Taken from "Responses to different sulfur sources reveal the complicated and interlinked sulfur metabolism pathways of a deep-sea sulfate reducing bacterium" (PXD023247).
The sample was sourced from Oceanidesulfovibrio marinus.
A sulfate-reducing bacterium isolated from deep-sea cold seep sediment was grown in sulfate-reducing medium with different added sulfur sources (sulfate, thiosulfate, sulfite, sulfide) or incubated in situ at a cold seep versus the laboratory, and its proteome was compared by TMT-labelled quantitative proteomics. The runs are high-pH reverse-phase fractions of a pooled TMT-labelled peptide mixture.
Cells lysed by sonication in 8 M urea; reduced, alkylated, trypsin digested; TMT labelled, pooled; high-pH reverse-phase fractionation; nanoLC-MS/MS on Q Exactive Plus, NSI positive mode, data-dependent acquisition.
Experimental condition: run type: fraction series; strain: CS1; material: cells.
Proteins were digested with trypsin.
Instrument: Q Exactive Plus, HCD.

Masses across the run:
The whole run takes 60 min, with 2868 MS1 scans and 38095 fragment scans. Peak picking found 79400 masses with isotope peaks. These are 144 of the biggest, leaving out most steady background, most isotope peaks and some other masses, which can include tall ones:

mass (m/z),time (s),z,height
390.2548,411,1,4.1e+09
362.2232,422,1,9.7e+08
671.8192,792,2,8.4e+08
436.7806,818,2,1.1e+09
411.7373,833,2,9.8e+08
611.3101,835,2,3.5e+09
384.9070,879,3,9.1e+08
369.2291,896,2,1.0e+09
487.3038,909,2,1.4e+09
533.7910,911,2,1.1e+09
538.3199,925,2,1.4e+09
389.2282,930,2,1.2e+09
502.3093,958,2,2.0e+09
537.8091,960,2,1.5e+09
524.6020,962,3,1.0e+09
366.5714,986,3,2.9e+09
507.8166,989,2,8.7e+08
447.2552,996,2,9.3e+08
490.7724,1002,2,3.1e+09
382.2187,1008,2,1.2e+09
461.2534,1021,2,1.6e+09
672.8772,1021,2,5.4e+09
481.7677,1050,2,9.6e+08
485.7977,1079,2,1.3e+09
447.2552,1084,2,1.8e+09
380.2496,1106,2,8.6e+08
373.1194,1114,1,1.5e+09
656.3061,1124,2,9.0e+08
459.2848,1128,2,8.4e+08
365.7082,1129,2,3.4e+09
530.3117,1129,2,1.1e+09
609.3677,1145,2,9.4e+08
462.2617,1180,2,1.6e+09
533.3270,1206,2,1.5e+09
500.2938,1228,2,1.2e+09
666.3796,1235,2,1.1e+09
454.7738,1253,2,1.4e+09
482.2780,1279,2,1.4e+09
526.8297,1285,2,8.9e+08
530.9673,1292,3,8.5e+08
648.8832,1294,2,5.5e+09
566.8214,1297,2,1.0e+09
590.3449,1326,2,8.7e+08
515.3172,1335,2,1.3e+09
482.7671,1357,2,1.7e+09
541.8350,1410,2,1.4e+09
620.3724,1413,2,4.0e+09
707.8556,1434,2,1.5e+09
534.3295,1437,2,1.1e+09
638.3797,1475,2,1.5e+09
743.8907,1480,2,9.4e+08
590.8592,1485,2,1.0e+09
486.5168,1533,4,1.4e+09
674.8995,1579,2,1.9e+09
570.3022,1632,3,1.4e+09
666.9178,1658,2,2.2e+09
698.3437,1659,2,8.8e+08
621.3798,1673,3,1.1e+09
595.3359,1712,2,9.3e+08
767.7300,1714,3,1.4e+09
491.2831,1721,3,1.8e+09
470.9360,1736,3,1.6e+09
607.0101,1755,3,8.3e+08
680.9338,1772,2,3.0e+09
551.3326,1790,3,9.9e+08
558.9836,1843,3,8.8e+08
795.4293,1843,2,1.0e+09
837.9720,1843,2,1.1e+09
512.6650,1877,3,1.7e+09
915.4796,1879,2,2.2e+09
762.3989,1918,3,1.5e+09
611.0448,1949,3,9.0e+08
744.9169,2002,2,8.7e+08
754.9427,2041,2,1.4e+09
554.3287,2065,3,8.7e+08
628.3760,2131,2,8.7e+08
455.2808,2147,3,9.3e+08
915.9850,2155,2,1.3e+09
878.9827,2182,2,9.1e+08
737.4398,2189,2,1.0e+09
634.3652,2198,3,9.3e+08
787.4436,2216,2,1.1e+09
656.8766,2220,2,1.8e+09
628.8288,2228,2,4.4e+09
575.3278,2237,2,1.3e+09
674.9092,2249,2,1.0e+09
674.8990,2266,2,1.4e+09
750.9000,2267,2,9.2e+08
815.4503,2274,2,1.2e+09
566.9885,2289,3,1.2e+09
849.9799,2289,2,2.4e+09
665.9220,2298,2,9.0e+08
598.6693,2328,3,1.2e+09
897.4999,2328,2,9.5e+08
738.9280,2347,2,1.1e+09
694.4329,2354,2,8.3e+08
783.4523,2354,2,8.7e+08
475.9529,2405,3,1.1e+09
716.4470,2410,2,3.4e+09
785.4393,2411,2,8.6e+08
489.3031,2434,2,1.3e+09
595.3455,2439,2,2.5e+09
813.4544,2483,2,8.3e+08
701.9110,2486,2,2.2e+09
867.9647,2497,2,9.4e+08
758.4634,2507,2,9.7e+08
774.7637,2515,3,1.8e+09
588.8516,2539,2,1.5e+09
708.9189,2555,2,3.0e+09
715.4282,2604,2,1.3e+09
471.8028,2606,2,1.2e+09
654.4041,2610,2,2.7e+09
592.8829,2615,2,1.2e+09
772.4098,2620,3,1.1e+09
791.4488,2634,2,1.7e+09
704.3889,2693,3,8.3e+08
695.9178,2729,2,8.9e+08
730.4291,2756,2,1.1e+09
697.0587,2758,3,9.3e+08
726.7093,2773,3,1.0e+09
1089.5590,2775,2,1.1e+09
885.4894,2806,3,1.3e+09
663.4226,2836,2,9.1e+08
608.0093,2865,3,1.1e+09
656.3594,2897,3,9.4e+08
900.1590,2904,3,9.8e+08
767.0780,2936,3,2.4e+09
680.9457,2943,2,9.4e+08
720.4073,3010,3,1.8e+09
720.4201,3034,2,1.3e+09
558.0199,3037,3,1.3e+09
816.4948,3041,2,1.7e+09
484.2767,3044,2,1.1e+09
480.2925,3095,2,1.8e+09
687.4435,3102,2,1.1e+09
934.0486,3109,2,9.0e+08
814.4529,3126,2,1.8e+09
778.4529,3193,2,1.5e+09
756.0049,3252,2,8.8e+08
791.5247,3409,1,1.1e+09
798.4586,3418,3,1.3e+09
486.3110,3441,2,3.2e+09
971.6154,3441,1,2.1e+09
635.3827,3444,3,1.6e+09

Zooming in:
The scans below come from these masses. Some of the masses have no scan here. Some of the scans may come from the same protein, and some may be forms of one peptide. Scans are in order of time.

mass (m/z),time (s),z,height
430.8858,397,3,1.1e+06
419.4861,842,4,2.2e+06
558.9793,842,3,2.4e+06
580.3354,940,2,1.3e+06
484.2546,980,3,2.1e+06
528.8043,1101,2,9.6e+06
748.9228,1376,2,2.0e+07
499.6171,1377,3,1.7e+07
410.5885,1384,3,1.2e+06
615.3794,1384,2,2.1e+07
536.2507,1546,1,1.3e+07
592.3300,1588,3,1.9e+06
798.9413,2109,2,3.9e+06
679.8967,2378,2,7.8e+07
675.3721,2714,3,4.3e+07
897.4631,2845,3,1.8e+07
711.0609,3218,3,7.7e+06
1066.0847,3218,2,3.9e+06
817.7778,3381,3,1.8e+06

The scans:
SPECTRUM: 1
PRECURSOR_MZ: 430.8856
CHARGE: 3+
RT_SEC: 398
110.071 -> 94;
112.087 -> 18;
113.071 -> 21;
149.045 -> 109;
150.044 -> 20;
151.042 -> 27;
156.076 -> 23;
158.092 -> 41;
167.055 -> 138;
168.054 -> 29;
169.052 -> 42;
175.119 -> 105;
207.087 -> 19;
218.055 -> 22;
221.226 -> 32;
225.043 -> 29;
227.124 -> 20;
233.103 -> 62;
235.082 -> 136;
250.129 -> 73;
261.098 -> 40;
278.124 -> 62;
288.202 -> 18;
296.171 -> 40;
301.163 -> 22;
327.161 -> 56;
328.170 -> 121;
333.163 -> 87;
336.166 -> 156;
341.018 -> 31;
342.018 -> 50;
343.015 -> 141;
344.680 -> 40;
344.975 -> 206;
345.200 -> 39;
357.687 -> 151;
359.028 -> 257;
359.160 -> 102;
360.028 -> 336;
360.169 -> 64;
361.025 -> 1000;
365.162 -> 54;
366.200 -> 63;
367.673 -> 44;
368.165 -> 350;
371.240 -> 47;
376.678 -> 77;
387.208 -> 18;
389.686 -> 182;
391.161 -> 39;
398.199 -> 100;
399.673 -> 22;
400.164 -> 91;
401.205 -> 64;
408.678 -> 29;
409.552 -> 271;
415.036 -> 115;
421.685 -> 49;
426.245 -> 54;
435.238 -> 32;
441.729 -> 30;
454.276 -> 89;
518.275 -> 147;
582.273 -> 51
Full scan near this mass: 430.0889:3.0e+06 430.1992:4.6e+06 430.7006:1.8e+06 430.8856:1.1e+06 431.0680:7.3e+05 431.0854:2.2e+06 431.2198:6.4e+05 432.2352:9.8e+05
Best match: (+229.16)-DQGRDPAM(+15.99)R
Probability: 0.90
From: U32 family peptidase (E8L03_19440, A0ABX6NJX4)
Explained peaks:
- immonium R-NH3, 112.087
- y1-NH3, 158.092
- y1, 175.119
- b1, 345.200
- b5++, 401.205
- precursor-CH4SO+++, 409.552
- y4-CH4SO, 426.245

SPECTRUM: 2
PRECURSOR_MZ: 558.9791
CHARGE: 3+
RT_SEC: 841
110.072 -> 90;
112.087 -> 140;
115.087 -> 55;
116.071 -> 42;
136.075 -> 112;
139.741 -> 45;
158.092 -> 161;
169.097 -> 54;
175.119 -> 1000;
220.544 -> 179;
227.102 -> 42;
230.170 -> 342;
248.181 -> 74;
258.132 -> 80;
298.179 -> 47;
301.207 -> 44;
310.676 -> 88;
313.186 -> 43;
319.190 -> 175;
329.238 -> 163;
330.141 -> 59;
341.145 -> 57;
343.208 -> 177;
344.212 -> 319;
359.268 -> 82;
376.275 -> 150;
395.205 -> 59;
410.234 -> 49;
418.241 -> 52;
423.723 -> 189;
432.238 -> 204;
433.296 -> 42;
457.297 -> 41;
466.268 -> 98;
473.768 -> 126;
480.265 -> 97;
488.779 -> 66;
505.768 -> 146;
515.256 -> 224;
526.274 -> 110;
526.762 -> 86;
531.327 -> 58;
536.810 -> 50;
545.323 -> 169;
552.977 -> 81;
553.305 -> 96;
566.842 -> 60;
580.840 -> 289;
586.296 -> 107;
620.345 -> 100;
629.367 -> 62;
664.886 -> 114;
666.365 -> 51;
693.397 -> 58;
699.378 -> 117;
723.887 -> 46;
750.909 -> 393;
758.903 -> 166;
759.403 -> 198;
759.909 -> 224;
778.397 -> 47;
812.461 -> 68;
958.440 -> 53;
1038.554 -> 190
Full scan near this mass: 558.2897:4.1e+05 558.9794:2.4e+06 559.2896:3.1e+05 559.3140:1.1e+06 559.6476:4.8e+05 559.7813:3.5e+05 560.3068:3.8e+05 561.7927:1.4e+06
Best match: (+229.16)-NHRPEILAPAGDR
Probability: 0.99
From: U32 family peptidase (E8L03_19440, A0ABX6NJX4)
Explained peaks:
- immonium H, 110.072
- immonium R-NH3, 112.087
- y1-NH3, 158.092
- internal-AP, 169.097
- y1, 175.119
- internal-PE, 227.102
- intact tag, 230.170
- y5++, 258.132
- b3-NH3++, 310.676
- b3++, 319.190
- y3-NH3, 330.141
- internal-PAGD, 341.145
- b1, 344.212
- b5-NH3++, 423.723
- b5++, 432.238
- b6-NH3++, 480.265
- b6++, 488.779
- y5, 515.256
- b7-NH3++, 536.810
- b7++, 545.323
- precursor-H2O+++, 552.977
- precursor-NH3+++, 553.305
- b8++, 580.840
- y6, 586.296
- b3-NH3, 620.345
- b9++, 629.367
- b10++, 664.886
- y12++, 666.365
- b11++, 693.397
- y7, 699.378
- b12++, 750.909
- y8, 812.461
- y10, 1038.554

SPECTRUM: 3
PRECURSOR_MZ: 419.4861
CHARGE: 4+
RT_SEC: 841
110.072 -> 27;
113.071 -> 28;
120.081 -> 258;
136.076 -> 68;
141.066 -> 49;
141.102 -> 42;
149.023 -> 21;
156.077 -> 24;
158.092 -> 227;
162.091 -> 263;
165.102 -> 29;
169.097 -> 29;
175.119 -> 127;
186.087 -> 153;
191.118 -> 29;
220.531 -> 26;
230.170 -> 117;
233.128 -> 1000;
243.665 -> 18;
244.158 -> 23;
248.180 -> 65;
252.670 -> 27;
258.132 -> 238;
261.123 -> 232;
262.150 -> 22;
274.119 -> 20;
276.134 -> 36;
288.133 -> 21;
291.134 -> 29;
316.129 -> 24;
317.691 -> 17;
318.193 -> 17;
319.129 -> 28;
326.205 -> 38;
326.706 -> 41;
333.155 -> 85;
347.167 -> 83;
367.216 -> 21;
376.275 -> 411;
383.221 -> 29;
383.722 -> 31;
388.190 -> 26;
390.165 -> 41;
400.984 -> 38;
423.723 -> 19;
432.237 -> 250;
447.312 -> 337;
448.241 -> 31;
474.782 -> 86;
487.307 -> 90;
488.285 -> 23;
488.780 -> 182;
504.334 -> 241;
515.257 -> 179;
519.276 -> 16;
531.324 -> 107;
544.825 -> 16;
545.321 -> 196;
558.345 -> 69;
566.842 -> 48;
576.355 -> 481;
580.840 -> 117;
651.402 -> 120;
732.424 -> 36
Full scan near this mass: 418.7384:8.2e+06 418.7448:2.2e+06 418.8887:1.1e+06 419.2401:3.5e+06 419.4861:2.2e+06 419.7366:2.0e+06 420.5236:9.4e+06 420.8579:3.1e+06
The same neutral mass as scan 2, at another charge and at about the same time. Shared peaks include scan 2's b5++, b6++, b7++, b8++, y1, y5 and y5++.
Best match: (+229.16)-NHRPEILAPAGDR
Probability: 0.99
From: U32 family peptidase (E8L03_19440, A0ABX6NJX4)
Explained peaks:
- immonium H, 110.072
- y1-NH3, 158.092
- y1, 175.119
- intact tag, 230.170
- y5++, 258.132
- y3, 347.167
- b5-NH3++, 423.723
- b5++, 432.237
- b6++, 488.780
- y5, 515.257
- b7++, 545.321
- b8++, 580.840

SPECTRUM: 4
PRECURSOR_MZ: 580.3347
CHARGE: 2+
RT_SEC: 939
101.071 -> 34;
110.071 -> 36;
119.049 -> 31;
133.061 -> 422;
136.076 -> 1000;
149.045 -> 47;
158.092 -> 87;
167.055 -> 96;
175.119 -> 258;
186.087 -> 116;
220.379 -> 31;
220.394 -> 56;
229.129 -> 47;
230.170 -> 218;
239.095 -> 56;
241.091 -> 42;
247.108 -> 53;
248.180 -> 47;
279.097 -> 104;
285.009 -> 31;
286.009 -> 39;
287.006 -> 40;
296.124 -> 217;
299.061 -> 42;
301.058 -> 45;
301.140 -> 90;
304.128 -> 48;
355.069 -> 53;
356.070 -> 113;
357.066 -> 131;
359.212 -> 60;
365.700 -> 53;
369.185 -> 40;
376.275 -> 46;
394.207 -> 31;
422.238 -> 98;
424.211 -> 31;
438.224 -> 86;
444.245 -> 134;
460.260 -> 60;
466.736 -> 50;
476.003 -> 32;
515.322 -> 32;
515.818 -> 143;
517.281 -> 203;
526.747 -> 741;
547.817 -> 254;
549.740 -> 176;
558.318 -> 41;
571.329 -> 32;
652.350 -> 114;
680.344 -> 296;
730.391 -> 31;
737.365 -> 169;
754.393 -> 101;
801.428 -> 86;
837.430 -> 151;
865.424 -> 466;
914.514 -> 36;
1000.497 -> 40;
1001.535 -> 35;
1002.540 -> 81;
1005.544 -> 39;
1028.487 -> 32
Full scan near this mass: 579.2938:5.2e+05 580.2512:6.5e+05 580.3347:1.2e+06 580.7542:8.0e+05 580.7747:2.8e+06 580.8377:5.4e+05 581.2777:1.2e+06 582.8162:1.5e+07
Best match: (+229.16)-TEQAAALAR
Probability: 0.90
From: Ornithine cyclodeaminase (E8L03_11110, A0ABX6NFQ2)
Explained peaks:
- immonium Q, 101.071
- y1-NH3, 158.092
- y1, 175.119
- y2-NH3, 229.129
- intact tag, 230.170
- b2, 460.260
- precursor-H2O++, 571.329
- b5, 730.391
- b6, 801.428
- b7, 914.514

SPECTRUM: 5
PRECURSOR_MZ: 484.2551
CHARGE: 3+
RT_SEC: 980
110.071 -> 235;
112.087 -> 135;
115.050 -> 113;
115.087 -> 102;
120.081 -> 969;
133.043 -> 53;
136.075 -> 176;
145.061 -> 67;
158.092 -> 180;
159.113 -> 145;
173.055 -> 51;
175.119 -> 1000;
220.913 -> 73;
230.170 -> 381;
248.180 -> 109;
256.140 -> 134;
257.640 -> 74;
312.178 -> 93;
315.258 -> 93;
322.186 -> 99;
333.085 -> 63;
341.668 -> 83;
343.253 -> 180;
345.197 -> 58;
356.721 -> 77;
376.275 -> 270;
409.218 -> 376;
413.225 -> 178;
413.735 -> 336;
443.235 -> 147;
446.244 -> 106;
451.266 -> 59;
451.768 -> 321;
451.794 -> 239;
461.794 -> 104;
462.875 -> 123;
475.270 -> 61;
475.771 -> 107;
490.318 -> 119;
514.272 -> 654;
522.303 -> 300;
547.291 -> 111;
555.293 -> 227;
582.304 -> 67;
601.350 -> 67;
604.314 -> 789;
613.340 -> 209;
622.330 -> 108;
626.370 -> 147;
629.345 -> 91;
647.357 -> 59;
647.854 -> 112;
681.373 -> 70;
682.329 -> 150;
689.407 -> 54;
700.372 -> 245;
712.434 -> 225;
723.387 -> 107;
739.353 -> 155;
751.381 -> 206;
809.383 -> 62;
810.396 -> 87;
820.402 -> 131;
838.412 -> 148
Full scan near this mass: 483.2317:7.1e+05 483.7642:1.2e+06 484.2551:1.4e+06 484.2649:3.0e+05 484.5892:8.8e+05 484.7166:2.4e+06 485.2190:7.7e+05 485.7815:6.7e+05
Best match: (+229.16)-ESTGFSVTTHR
Probability: 0.99
From: Transcriptional repressor (DQK91_16980, A0A6P1ZEC3)
Explained peaks:
- immonium H, 110.071
- immonium R-NH3, 112.087
- immonium F, 120.081
- y1-NH3, 158.092
- y1, 175.119
- intact tag, 230.170
- y4++, 257.640
- y2, 312.178
- y3, 413.225
- b2, 446.244
- y4, 514.272
- b3, 547.291
- b4, 604.314
- y5, 613.340
- y6, 700.372
- a5, 723.387
- b5, 751.381
- b6-H2O, 820.402
- b6, 838.412

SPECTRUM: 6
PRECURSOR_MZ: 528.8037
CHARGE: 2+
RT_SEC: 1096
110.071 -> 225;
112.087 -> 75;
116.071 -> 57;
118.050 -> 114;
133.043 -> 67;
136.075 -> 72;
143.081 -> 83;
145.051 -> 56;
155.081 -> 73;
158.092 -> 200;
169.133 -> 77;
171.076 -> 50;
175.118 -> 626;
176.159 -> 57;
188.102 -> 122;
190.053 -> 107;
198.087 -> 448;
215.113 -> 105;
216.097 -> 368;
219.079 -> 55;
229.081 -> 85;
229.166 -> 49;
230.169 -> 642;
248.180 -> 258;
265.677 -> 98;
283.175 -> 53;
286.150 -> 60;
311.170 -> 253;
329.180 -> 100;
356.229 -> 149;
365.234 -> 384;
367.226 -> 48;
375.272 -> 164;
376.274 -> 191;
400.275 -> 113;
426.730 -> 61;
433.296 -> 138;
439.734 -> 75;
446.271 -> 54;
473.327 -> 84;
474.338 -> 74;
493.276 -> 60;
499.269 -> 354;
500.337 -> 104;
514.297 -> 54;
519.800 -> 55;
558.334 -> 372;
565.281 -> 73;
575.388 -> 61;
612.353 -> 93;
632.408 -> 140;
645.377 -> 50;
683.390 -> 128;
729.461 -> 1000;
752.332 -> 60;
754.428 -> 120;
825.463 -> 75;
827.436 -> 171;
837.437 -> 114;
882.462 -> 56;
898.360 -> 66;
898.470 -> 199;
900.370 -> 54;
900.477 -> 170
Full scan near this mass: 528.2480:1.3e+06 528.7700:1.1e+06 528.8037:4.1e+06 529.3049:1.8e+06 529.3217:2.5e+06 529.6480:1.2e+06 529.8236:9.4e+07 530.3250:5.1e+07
Best match: (+229.16)-PGDLAAAGR
Probability: 0.99
From: U32 family peptidase (E8L03_19440, A0ABX6NJX4)
Explained peaks:
- immonium R-NH3, 112.087
- y1-NH3, 158.092
- y1, 175.118
- y2-NH3, 215.113
- intact tag, 230.169
- y3-NH3, 286.150
- b3, 499.269
- precursor-H2O++, 519.800
- y6, 558.334
- b4, 612.353
- b5, 683.390
- b6, 754.428
- b7, 825.463

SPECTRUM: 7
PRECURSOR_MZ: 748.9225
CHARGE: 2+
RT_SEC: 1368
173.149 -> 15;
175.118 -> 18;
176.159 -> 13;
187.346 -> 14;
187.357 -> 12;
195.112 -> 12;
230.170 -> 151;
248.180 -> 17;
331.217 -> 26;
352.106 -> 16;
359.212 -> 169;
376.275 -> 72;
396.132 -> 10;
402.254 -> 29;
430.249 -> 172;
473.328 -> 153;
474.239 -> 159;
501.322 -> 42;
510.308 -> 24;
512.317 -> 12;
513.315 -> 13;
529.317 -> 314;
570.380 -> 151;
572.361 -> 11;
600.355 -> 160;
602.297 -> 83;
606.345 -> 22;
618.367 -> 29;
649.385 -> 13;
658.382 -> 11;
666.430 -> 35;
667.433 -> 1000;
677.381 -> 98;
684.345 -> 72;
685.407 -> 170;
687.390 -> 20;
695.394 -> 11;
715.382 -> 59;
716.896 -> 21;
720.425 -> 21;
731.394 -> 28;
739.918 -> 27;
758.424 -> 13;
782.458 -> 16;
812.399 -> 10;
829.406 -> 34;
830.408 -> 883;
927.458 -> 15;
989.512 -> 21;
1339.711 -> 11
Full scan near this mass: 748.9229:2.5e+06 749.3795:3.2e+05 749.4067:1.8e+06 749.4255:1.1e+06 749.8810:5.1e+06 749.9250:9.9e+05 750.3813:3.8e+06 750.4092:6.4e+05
Best match: (+229.16)-EDQIDPPPK(+229.16)
Probability: 0.99
From: Chemotaxis protein CheW (E8L03_14600, A0ABX6NHG7)
Explained peaks:
- internal-PP, 195.112
- intact tag, 230.170
- a1, 331.217
- b1, 359.212
- y1, 376.275
- y2, 473.328
- b2, 474.239
- y3, 570.380
- b3, 602.297
- y4, 667.433
- a4, 687.390
- b4, 715.382
- precursor-H2O++, 739.918
- y5, 782.458
- b5-H2O, 812.399
- b5, 830.408
- b6, 927.458

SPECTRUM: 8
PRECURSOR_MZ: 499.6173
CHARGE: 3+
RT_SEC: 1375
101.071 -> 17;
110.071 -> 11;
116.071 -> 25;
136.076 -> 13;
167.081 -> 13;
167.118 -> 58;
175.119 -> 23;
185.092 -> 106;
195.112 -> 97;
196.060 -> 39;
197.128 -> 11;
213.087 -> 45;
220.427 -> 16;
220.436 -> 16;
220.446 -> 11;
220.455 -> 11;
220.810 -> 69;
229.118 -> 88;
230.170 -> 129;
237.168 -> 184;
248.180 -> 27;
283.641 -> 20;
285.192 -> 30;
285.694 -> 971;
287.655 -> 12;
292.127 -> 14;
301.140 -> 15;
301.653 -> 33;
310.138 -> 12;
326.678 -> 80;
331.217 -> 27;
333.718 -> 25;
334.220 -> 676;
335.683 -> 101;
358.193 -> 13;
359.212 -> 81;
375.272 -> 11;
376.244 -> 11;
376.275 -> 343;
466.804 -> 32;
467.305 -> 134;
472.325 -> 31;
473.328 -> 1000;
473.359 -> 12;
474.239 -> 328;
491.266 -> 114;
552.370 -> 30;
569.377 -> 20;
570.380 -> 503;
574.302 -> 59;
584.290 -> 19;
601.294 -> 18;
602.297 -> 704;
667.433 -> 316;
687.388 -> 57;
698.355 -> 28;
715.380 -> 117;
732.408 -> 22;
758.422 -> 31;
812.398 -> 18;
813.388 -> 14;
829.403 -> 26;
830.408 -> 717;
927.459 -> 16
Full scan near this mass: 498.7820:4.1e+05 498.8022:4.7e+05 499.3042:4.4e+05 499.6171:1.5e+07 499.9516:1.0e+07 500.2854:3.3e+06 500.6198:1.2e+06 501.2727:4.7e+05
Same neutral mass as scan 7, at another charge and at about the same time. Shared peaks include that scan's b3, b4, b5, b6, y1, y2, y3 and y4.
Best match: (+229.16)-EDQIDPPPK(+229.16)
Probability: 0.99
From: Chemotaxis protein CheW (E8L03_14600, A0ABX6NHG7)
Explained peaks:
- immonium Q, 101.071
- internal-PP-CO, 167.118
- internal-DP-CO, 185.092
- internal-PP, 195.112
- internal-DP, 213.087
- internal-ID, 229.118
- intact tag, 230.170
- y2++, 237.168
- y3++, 285.694
- internal-DPP, 310.138
- a1, 331.217
- y4++, 334.220
- b1, 359.212
- y1, 376.275
- y2, 473.328
- b2, 474.239
- y3-H2O, 552.370
- y3, 570.380
- a3, 574.302
- b3-H2O, 584.290
- b3, 602.297
- y4, 667.433
- a4, 687.388
- b4-NH3, 698.355
- b4, 715.380
- b5-H2O, 812.398
- b5-NH3, 813.388
- b5, 830.408
- b6, 927.459

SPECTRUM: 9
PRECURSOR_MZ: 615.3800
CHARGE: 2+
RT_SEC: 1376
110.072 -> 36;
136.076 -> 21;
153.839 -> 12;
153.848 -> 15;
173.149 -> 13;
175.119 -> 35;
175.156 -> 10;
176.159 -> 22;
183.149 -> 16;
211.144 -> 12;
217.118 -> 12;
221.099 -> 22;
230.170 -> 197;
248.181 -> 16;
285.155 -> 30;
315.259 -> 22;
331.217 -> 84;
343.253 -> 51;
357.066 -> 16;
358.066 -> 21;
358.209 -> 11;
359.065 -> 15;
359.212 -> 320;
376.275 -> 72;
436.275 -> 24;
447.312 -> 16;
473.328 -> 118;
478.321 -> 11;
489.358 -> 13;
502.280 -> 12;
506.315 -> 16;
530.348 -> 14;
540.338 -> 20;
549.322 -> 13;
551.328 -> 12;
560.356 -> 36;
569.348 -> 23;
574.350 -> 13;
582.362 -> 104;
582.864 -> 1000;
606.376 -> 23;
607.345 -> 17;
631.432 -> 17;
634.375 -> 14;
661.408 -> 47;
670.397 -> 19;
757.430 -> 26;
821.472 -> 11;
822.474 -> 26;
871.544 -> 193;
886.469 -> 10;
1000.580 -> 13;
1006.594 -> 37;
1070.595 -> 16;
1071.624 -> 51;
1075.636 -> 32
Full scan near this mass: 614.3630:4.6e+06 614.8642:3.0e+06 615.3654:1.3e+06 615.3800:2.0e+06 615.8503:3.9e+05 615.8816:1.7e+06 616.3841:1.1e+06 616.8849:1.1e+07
Best match: (+229.16)-EPLTSPK(+229.16)
Probability: 0.98
From: U32 family peptidase (E8L03_19440, A0ABX6NJX4)
Explained peaks:
- intact tag, 230.170
- a1, 331.217
- b1, 359.212
- y1, 376.275
- y6++, 436.275
- y2, 473.328
- y3, 560.356
- b3, 569.348
- precursor-H2O++, 606.376
- y4, 661.408
- b4, 670.397
- b5, 757.430
- y6, 871.544

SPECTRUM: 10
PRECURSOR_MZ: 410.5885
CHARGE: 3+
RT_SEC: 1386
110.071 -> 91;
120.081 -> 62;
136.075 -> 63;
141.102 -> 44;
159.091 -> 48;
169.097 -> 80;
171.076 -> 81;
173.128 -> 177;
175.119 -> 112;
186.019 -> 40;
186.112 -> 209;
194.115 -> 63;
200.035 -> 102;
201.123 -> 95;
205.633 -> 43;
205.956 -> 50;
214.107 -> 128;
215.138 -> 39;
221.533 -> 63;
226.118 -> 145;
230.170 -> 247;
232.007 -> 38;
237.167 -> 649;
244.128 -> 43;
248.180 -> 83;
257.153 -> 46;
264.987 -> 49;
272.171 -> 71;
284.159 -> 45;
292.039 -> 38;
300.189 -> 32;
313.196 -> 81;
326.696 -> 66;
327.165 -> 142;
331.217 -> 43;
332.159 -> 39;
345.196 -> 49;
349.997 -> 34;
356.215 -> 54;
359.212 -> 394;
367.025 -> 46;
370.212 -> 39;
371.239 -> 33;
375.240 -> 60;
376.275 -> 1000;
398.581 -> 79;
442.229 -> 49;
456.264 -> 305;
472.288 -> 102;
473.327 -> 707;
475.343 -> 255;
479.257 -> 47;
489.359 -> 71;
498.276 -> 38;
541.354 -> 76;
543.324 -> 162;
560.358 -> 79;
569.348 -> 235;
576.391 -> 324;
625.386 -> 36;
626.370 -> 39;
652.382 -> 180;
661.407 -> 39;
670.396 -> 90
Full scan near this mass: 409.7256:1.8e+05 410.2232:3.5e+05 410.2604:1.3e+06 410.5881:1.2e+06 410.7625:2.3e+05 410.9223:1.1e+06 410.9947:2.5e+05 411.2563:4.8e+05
Same neutral mass as scan 9, at another charge and at about the same time. Recurring here: scan 9's b1, b3, b4, y1, y2, y3 and y4.
Best match: (+229.16)-EPLTSPK(+229.16)
Probability: 0.99
From: U32 family peptidase (E8L03_19440, A0ABX6NJX4)
Explained peaks:
- internal-LT, 215.138
- intact tag, 230.170
- y2++, 237.167
- y3-NH3++, 272.171
- a1, 331.217
- b1, 359.212
- y1, 376.275
- b2, 456.264
- y2, 473.327
- a3, 541.354
- y3, 560.358
- b3, 569.348
- b4-H2O, 652.382
- y4, 661.407
- b4, 670.396

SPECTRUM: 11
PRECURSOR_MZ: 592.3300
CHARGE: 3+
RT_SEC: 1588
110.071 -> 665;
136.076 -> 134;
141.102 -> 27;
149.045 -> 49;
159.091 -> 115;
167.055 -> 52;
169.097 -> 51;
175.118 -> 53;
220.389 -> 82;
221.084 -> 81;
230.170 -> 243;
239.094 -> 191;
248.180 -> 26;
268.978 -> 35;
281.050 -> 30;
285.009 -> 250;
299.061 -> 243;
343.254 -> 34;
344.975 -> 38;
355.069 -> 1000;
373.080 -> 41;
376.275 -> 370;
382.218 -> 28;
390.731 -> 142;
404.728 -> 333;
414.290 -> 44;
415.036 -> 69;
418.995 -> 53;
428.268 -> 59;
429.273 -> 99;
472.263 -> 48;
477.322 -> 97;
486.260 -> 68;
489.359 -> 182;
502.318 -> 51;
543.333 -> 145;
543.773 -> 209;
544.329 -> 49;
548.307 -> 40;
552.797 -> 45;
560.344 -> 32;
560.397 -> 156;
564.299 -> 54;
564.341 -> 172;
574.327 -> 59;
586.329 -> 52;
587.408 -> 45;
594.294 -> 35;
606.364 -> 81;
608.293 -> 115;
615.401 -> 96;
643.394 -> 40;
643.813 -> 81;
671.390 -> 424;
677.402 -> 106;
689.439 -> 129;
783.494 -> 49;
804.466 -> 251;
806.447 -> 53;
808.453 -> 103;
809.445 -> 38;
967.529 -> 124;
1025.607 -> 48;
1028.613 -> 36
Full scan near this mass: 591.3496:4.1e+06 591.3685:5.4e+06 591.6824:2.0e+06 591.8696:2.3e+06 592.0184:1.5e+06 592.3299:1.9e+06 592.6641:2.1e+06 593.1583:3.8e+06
Best match: (+229.16)-LAEQHYDEALK(+229.16)
Probability: 0.99
From: Tetratricopeptide repeat protein (E8L03_04855, A0ABX6NCG9)
Explained peaks:
- immonium H, 110.071
- immonium Y, 136.076
- intact tag, 230.170
- b1, 343.254
- y1, 376.275
- b5++, 404.728
- b2, 414.290
- b6++, 486.260
- y2, 489.359
- b3, 543.333
- b7++, 543.773
- y7++, 552.797
- y3, 560.397
- precursor-H2O+++, 586.329
- b8++, 608.293
- a4, 643.394
- b9++, 643.813
- b4, 671.390
- y4, 689.439
- y5, 804.466
- b5, 808.453
- y6, 967.529

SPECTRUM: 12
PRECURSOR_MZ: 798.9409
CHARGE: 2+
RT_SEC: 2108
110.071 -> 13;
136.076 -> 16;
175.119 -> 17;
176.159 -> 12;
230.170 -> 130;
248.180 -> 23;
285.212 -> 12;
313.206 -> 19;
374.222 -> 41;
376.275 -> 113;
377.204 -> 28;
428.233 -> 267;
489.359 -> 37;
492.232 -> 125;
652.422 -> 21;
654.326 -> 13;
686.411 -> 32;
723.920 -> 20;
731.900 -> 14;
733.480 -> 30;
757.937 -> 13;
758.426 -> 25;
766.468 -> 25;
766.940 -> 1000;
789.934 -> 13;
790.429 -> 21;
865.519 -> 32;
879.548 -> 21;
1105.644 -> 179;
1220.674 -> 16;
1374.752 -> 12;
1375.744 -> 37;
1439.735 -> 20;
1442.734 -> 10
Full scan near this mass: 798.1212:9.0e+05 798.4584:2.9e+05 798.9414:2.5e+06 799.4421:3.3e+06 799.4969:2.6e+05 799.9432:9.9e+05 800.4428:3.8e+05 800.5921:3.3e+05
Best match: (+229.16)-M(+15.99)DPELNYLK(+229.16)
Probability: 0.99
From: Tetratricopeptide repeat protein (E8L03_04855, A0ABX6NCG9)
Explained peaks:
- immonium Y, 136.076
- intact tag, 230.170
- y1, 376.275
- b1, 377.204
- b2-CH4SO, 428.233
- y2, 489.359
- b2, 492.232
- y3, 652.422
- b4-CH4SO, 654.326
- y4, 766.468
- precursor-CH4SO++, 766.940
- precursor-H2O++, 789.934
- precursor-NH3++, 790.429
- y5, 879.548
- y7, 1105.644
- y8, 1220.674

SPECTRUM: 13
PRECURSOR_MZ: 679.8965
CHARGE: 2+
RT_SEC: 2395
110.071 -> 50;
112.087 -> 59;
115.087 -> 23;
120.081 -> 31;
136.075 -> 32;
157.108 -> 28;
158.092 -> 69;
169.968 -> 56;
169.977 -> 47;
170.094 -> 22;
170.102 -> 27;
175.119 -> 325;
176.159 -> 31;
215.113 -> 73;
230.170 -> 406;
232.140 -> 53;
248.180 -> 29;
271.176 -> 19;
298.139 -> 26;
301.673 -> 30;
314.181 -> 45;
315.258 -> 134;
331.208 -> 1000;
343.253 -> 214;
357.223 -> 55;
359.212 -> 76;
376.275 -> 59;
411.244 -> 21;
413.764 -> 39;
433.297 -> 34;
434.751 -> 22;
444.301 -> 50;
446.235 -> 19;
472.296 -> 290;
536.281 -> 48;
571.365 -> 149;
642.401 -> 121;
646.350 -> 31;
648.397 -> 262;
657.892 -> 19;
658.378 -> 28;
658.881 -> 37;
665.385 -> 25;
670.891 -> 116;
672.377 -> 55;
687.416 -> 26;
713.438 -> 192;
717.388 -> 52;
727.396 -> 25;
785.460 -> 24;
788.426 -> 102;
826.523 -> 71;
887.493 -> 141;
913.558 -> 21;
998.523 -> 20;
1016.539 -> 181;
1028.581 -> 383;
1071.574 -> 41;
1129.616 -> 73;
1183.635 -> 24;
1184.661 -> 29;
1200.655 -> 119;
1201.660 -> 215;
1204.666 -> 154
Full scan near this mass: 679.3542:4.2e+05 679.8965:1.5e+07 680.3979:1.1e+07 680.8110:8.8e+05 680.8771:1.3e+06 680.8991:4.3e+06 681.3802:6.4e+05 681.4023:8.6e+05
Best match: (+229.16)-IEVAALSDVGR
Probability: 0.99
From: Serine/threonine-protein phosphatase (DQK91_09485, A0A6P1ZGJ1)
Explained peaks:
- immonium R-NH3, 112.087
- y1-H2O, 157.108
- y1-NH3, 158.092
- y1, 175.119
- y2-NH3, 215.113
- intact tag, 230.170
- y2, 232.140
- y3-NH3, 314.181
- a1, 315.258
- y3, 331.208
- b1, 343.253
- a2, 444.301
- y4, 446.235
- b2, 472.296
- b3, 571.365
- b4, 642.401
- y6, 646.350
- precursor-H2O++, 670.891
- b5, 713.438
- y7, 717.388
- y8, 788.426
- b6, 826.523
- y9, 887.493
- b7, 913.558
- y10-H2O, 998.523
- y10, 1016.539
- b8, 1028.581
- b10, 1184.661

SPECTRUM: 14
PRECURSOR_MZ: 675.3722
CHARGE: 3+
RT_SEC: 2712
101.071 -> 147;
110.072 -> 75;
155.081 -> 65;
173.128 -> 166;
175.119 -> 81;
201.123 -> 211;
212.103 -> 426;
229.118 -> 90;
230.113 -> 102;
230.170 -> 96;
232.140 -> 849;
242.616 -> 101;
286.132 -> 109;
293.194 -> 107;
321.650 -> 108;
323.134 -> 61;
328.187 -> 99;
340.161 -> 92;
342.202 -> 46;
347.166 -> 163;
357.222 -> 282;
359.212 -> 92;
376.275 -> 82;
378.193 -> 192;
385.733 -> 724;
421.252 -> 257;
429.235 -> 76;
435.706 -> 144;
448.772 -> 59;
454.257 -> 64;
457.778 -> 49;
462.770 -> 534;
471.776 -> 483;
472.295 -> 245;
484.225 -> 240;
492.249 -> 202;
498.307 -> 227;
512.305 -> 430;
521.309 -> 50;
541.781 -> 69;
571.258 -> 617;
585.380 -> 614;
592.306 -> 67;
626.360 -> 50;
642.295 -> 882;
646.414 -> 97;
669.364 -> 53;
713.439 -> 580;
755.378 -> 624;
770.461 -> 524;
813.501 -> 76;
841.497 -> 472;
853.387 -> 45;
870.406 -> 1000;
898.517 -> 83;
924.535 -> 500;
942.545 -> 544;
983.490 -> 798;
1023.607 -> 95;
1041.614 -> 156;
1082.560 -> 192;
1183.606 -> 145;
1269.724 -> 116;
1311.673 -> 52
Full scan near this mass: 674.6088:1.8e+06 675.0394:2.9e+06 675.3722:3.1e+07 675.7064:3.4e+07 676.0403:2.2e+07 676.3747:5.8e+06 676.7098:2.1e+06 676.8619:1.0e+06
Best match: (+229.16)-ELLQGATVLDLASHDGR
Probability: 0.99
From: Methyltransferase domain-containing protein (DQK91_11750, A0A6P1ZFQ4)
Explained peaks:
- immonium Q, 101.071
- immonium H, 110.072
- internal-TV-CO, 173.128
- y1, 175.119
- internal-TV, 201.123
- internal-GAT-H2O, 212.103
- internal-LD, 229.118
- internal-GAT, 230.113
- intact tag, 230.170
- y2, 232.140
- y4++, 242.616
- y5++, 286.132
- y6++, 321.650
- internal-VLD, 328.187
- internal-LDL, 342.202
- y3, 347.166
- b1, 359.212
- y7++, 378.193
- internal-TVLD, 429.235
- y8++, 435.706
- b2, 472.295
- y4, 484.225
- y9++, 492.249
- y10++, 541.781
- y5, 571.258
- b3, 585.380
- y11++, 592.306
- y6, 642.295
- precursor-H2O+++, 669.364
- b4, 713.439
- y7, 755.378
- b5, 770.461
- a6, 813.501
- b6, 841.497
- y8-NH3, 853.387
- y8, 870.406
- b7-H2O, 924.535
- b7, 942.545
- y9, 983.490
- b8-H2O, 1023.607
- b8, 1041.614
- y10, 1082.560
- y11, 1183.606
- b10, 1269.724
- y13, 1311.673

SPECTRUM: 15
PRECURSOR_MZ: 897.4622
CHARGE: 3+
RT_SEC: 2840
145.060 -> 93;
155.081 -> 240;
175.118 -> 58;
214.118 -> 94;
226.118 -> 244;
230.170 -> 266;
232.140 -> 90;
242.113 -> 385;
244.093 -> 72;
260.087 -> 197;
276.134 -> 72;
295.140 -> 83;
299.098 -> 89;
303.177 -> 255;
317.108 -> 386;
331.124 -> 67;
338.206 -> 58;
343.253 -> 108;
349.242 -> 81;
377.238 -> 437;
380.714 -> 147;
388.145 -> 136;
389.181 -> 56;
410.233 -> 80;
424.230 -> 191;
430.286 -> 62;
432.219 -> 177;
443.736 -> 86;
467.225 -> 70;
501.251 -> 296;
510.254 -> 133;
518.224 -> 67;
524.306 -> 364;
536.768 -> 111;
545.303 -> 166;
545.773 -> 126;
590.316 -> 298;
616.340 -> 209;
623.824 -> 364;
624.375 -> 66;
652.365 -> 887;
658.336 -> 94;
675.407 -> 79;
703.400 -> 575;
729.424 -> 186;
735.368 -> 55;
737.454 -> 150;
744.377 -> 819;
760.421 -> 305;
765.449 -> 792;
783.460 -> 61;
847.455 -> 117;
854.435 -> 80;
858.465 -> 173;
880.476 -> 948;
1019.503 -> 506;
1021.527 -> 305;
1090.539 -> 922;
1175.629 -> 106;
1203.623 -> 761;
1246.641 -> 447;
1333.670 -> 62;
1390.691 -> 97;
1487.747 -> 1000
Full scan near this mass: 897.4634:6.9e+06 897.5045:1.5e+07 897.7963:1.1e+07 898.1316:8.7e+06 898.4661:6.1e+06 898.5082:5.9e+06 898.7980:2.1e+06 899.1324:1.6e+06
Best match: (+229.16)-ISC(+57.02)IGSGDALPGSPQYELALEAGR
Probability: 0.99
From: TIGR00725 family protein (E8L03_03845, A0ABX6NEU0)
Explained peaks:
- internal-GS, 145.060
- internal-PG, 155.081
- y1, 175.118
- internal-PQ, 226.118
- intact tag, 230.170
- y2, 232.140
- internal-PGS, 242.113
- internal-GDA, 244.093
- internal-SGD, 260.087
- y3, 303.177
- internal-GSGD, 317.108
- internal-SGDA, 331.124
- b1, 343.253
- internal-PQY, 389.181
- b2, 430.286
- y4, 432.219
- internal-PGSPQ, 467.225
- internal-PQYE, 518.224
- y5, 545.303
- b3, 590.316
- y6, 616.340
- y11++, 623.824
- y12-H2O++, 658.336
- a4, 675.407
- b4, 703.400
- y7, 729.424
- y14-H2O++, 735.368
- y14++, 744.377
- b5, 760.421
- b6, 847.455
- y8, 858.465
- b8, 1019.503
- y9, 1021.527
- b9, 1090.539
- a10, 1175.629
- b10, 1203.623
- y11, 1246.641
- y12, 1333.670
- y13, 1390.691
- y14, 1487.747

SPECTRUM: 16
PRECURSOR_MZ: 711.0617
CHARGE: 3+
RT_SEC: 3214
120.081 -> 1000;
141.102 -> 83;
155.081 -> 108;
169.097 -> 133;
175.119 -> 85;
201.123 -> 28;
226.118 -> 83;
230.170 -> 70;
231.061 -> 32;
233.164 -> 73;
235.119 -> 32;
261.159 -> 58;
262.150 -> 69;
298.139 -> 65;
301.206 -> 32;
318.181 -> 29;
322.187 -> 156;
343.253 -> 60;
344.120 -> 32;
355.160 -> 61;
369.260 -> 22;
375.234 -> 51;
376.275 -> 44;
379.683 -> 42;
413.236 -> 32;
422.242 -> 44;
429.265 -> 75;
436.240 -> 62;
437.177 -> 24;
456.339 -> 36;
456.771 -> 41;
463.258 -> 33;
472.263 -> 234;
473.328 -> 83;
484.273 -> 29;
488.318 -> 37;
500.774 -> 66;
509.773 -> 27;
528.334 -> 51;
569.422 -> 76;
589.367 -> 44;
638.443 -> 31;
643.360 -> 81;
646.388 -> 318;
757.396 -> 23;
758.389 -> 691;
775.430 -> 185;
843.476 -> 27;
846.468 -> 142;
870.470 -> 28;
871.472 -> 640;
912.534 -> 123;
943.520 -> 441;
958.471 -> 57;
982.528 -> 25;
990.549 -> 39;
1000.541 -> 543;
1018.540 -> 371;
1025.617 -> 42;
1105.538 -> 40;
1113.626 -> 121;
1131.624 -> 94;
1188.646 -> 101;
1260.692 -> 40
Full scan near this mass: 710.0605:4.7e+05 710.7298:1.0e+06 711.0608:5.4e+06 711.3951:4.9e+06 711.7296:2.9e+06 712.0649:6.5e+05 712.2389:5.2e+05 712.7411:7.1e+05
Best match: (+229.16)-AQVDDIFLGPAEGTLLSR
Probability: 0.99
From: Ornithine cyclodeaminase (E8L03_11110, A0ABX6NFQ2)
Explained peaks:
- immonium F, 120.081
- internal-PA-CO, 141.102
- internal-GP, 155.081
- internal-PA, 169.097
- y1, 175.119
- internal-LS, 201.123
- internal-GPA, 226.118
- intact tag, 230.170
- internal-DD, 231.061
- internal-IF-CO, 233.164
- internal-IF, 261.159
- y2, 262.150
- internal-PAE, 298.139
- b1, 301.206
- internal-FLG, 318.181
- internal-GPAE, 355.160
- y3, 375.234
- b2, 429.265
- y9-H2O++, 463.258
- y9++, 472.263
- y4, 488.318
- y10++, 500.774
- b3, 528.334
- y5, 589.367
- b4, 643.360
- y6, 646.388
- b5, 758.389
- y7, 775.430
- a6, 843.476
- y8, 846.468
- b6, 871.472
- y9, 943.520
- y10-H2O, 982.528
- a7, 990.549
- y10, 1000.541
- b7, 1018.540
- y11, 1113.626
- b8, 1131.624
- b9, 1188.646
- y12, 1260.692

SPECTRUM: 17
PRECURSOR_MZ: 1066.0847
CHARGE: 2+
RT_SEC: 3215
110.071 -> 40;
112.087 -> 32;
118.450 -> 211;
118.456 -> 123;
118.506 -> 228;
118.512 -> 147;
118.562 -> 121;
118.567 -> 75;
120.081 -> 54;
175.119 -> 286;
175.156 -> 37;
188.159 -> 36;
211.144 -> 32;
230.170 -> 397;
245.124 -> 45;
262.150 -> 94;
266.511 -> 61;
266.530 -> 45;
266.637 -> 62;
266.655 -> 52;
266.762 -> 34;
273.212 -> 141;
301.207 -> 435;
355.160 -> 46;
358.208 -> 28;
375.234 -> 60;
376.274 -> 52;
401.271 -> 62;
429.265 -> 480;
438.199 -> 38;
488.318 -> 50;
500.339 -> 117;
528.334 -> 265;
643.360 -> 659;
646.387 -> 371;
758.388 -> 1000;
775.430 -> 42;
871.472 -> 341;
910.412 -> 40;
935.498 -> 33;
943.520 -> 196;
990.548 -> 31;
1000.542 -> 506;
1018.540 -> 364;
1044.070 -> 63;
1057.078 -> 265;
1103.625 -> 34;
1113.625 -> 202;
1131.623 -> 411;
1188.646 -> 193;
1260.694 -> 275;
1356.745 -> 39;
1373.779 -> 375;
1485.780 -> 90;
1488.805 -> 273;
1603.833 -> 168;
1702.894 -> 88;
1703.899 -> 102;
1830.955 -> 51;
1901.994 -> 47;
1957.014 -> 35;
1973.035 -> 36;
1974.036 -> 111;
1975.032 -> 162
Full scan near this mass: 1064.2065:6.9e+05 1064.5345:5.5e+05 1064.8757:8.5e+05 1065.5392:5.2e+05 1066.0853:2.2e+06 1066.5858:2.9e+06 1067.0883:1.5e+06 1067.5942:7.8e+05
The same neutral mass as scan 16, at another charge and at about the same time. Recurring here: that scan's y3, y4, y6, y7, y9, y10, y11 and y12.
Best match: (+229.16)-AQVDDIFLGPAEGTLLSR
Probability: 0.99
From: Ornithine cyclodeaminase (E8L03_11110, A0ABX6NFQ2)
Explained peaks:
- immonium R-NH3, 112.087
- immonium F, 120.081
- y1, 175.119
- intact tag, 230.170
- y2-NH3, 245.124
- y2, 262.150
- a1, 273.212
- b1, 301.207
- internal-GPAE, 355.160
- y3-NH3, 358.208
- y3, 375.234
- a2, 401.271
- b2, 429.265
- y4, 488.318
- a3, 500.339
- b3, 528.334
- b4, 643.360
- y6, 646.387
- b5, 758.388
- y7, 775.430
- b6, 871.472
- y9, 943.520
- a7, 990.548
- y10, 1000.542
- b7, 1018.540
- precursor-H2O++, 1057.078
- a8, 1103.625
- y11, 1113.625
- b8, 1131.623
- b9, 1188.646
- y12, 1260.694
- b11, 1356.745
- y13, 1373.779
- b12, 1485.780
- y14, 1488.805
- y15, 1603.833
- y16, 1702.894
- y16 isotope, 1703.899
- y17, 1830.955

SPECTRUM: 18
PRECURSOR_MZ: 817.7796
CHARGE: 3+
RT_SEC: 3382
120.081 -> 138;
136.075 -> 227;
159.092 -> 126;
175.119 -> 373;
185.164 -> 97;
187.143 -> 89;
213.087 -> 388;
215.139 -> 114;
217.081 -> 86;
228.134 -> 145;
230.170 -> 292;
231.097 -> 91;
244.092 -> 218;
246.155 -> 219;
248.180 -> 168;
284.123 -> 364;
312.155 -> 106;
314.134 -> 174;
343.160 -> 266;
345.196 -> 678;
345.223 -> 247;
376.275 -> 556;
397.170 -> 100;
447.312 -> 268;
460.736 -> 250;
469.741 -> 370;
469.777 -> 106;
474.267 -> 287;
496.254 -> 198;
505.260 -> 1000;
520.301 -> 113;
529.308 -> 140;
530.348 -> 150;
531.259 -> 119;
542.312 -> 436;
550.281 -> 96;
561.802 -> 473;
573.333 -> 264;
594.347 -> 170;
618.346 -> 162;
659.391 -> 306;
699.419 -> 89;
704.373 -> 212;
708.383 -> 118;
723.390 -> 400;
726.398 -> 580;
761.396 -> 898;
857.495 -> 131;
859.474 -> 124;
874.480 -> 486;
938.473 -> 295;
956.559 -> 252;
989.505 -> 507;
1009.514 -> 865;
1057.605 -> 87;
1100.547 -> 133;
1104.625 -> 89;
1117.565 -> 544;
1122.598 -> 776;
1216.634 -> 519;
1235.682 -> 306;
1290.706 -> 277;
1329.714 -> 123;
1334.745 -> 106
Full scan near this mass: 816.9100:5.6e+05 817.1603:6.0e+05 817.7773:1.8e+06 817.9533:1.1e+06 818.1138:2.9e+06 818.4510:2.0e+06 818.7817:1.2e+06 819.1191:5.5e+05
Best match: (+229.16)-PNTPSPDALIVQDLGMVEVAR
Probability: 0.99
From: U32 family peptidase (E8L03_19440, A0ABX6NJX4)
Explained peaks:
- y1, 175.119
- internal-PD, 213.087
- internal-VQ, 228.134
- intact tag, 230.170
- internal-QD, 244.092
- y2, 246.155
- internal-PDA, 284.123
- internal-VQD, 343.160
- y3, 345.223
- internal-PSPD, 397.170
- y4, 474.267
- b3, 542.312
- y10-H2O++, 550.281
- y5, 573.333
- y6, 704.373
- b5-H2O, 708.383
- b5, 726.398
- y7, 761.396
- y8, 874.480
- b7, 938.473
- y9, 989.505
- b8, 1009.514
- y10-NH3, 1100.547
- y10, 1117.565
- b9, 1122.598
- y11, 1216.634
- b10, 1235.682
- y12, 1329.714
- b11, 1334.745

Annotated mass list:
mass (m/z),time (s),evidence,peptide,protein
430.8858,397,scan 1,(+229.16)-DQGRDPAM(+15.99)R,U32 family peptidase (A0ABX6NJX4)
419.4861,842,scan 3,(+229.16)-NHRPEILAPAGDR,U32 family peptidase (A0ABX6NJX4)
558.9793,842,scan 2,(+229.16)-NHRPEILAPAGDR,U32 family peptidase (A0ABX6NJX4)
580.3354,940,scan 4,(+229.16)-TEQAAALAR,Ornithine cyclodeaminase (A0ABX6NFQ2)
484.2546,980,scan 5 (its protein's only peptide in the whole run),(+229.16)-ESTGFSVTTHR,Transcriptional repressor (A0A6P1ZEC3) (rests on one peptide)
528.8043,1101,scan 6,(+229.16)-PGDLAAAGR,U32 family peptidase (A0ABX6NJX4)
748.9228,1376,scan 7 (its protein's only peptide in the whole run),(+229.16)-EDQIDPPPK(+229.16),Chemotaxis protein CheW (A0ABX6NHG7) (rests on one peptide)
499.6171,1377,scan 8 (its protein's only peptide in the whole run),(+229.16)-EDQIDPPPK(+229.16),Chemotaxis protein CheW (A0ABX6NHG7) (rests on one peptide)
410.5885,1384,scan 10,(+229.16)-EPLTSPK(+229.16),U32 family peptidase (A0ABX6NJX4)
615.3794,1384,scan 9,(+229.16)-EPLTSPK(+229.16),U32 family peptidase (A0ABX6NJX4)
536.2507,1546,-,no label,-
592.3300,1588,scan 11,(+229.16)-LAEQHYDEALK(+229.16),Tetratricopeptide repeat protein (A0ABX6NCG9)
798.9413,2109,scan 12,(+229.16)-M(+15.99)DPELNYLK(+229.16),Tetratricopeptide repeat protein (A0ABX6NCG9)
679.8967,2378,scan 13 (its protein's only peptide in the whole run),(+229.16)-IEVAALSDVGR,Serine/threonine-protein phosphatase (A0A6P1ZGJ1) (rests on one peptide)
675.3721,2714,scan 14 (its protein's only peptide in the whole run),(+229.16)-ELLQGATVLDLASHDGR,Methyltransferase domain-containing protein (A0A6P1ZFQ4) (rests on one peptide)
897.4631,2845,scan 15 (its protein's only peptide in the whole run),(+229.16)-ISC(+57.02)IGSGDALPGSPQYELALEAGR,TIGR00725 family protein (A0ABX6NEU0) (rests on one peptide)
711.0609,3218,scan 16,(+229.16)-AQVDDIFLGPAEGTLLSR,Ornithine cyclodeaminase (A0ABX6NFQ2)
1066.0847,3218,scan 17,(+229.16)-AQVDDIFLGPAEGTLLSR,Ornithine cyclodeaminase (A0ABX6NFQ2)
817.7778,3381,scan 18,(+229.16)-PNTPSPDALIVQDLGMVEVAR,U32 family peptidase (A0ABX6NJX4)

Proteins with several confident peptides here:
- Scans 1, 2, 3, 6, 9, 10 and 18: 5 peptides of U32 family peptidase (E8L03_19440, A0ABX6NJX4). These scans cover residues 11-23, 82-90, 98-118, 272-280 and 666-672 of its 737 residues.
- Scans 4, 16 and 17: 2 peptides of Ornithine cyclodeaminase (E8L03_11110, A0ABX6NFQ2). These scans cover residues 33-50 and 158-166 of its 312 residues.
- Scans 11 and 12: 2 peptides of Tetratricopeptide repeat protein (E8L03_04855, A0ABX6NCG9). These scans cover residues 129-139 and 183-191 of its 569 residues.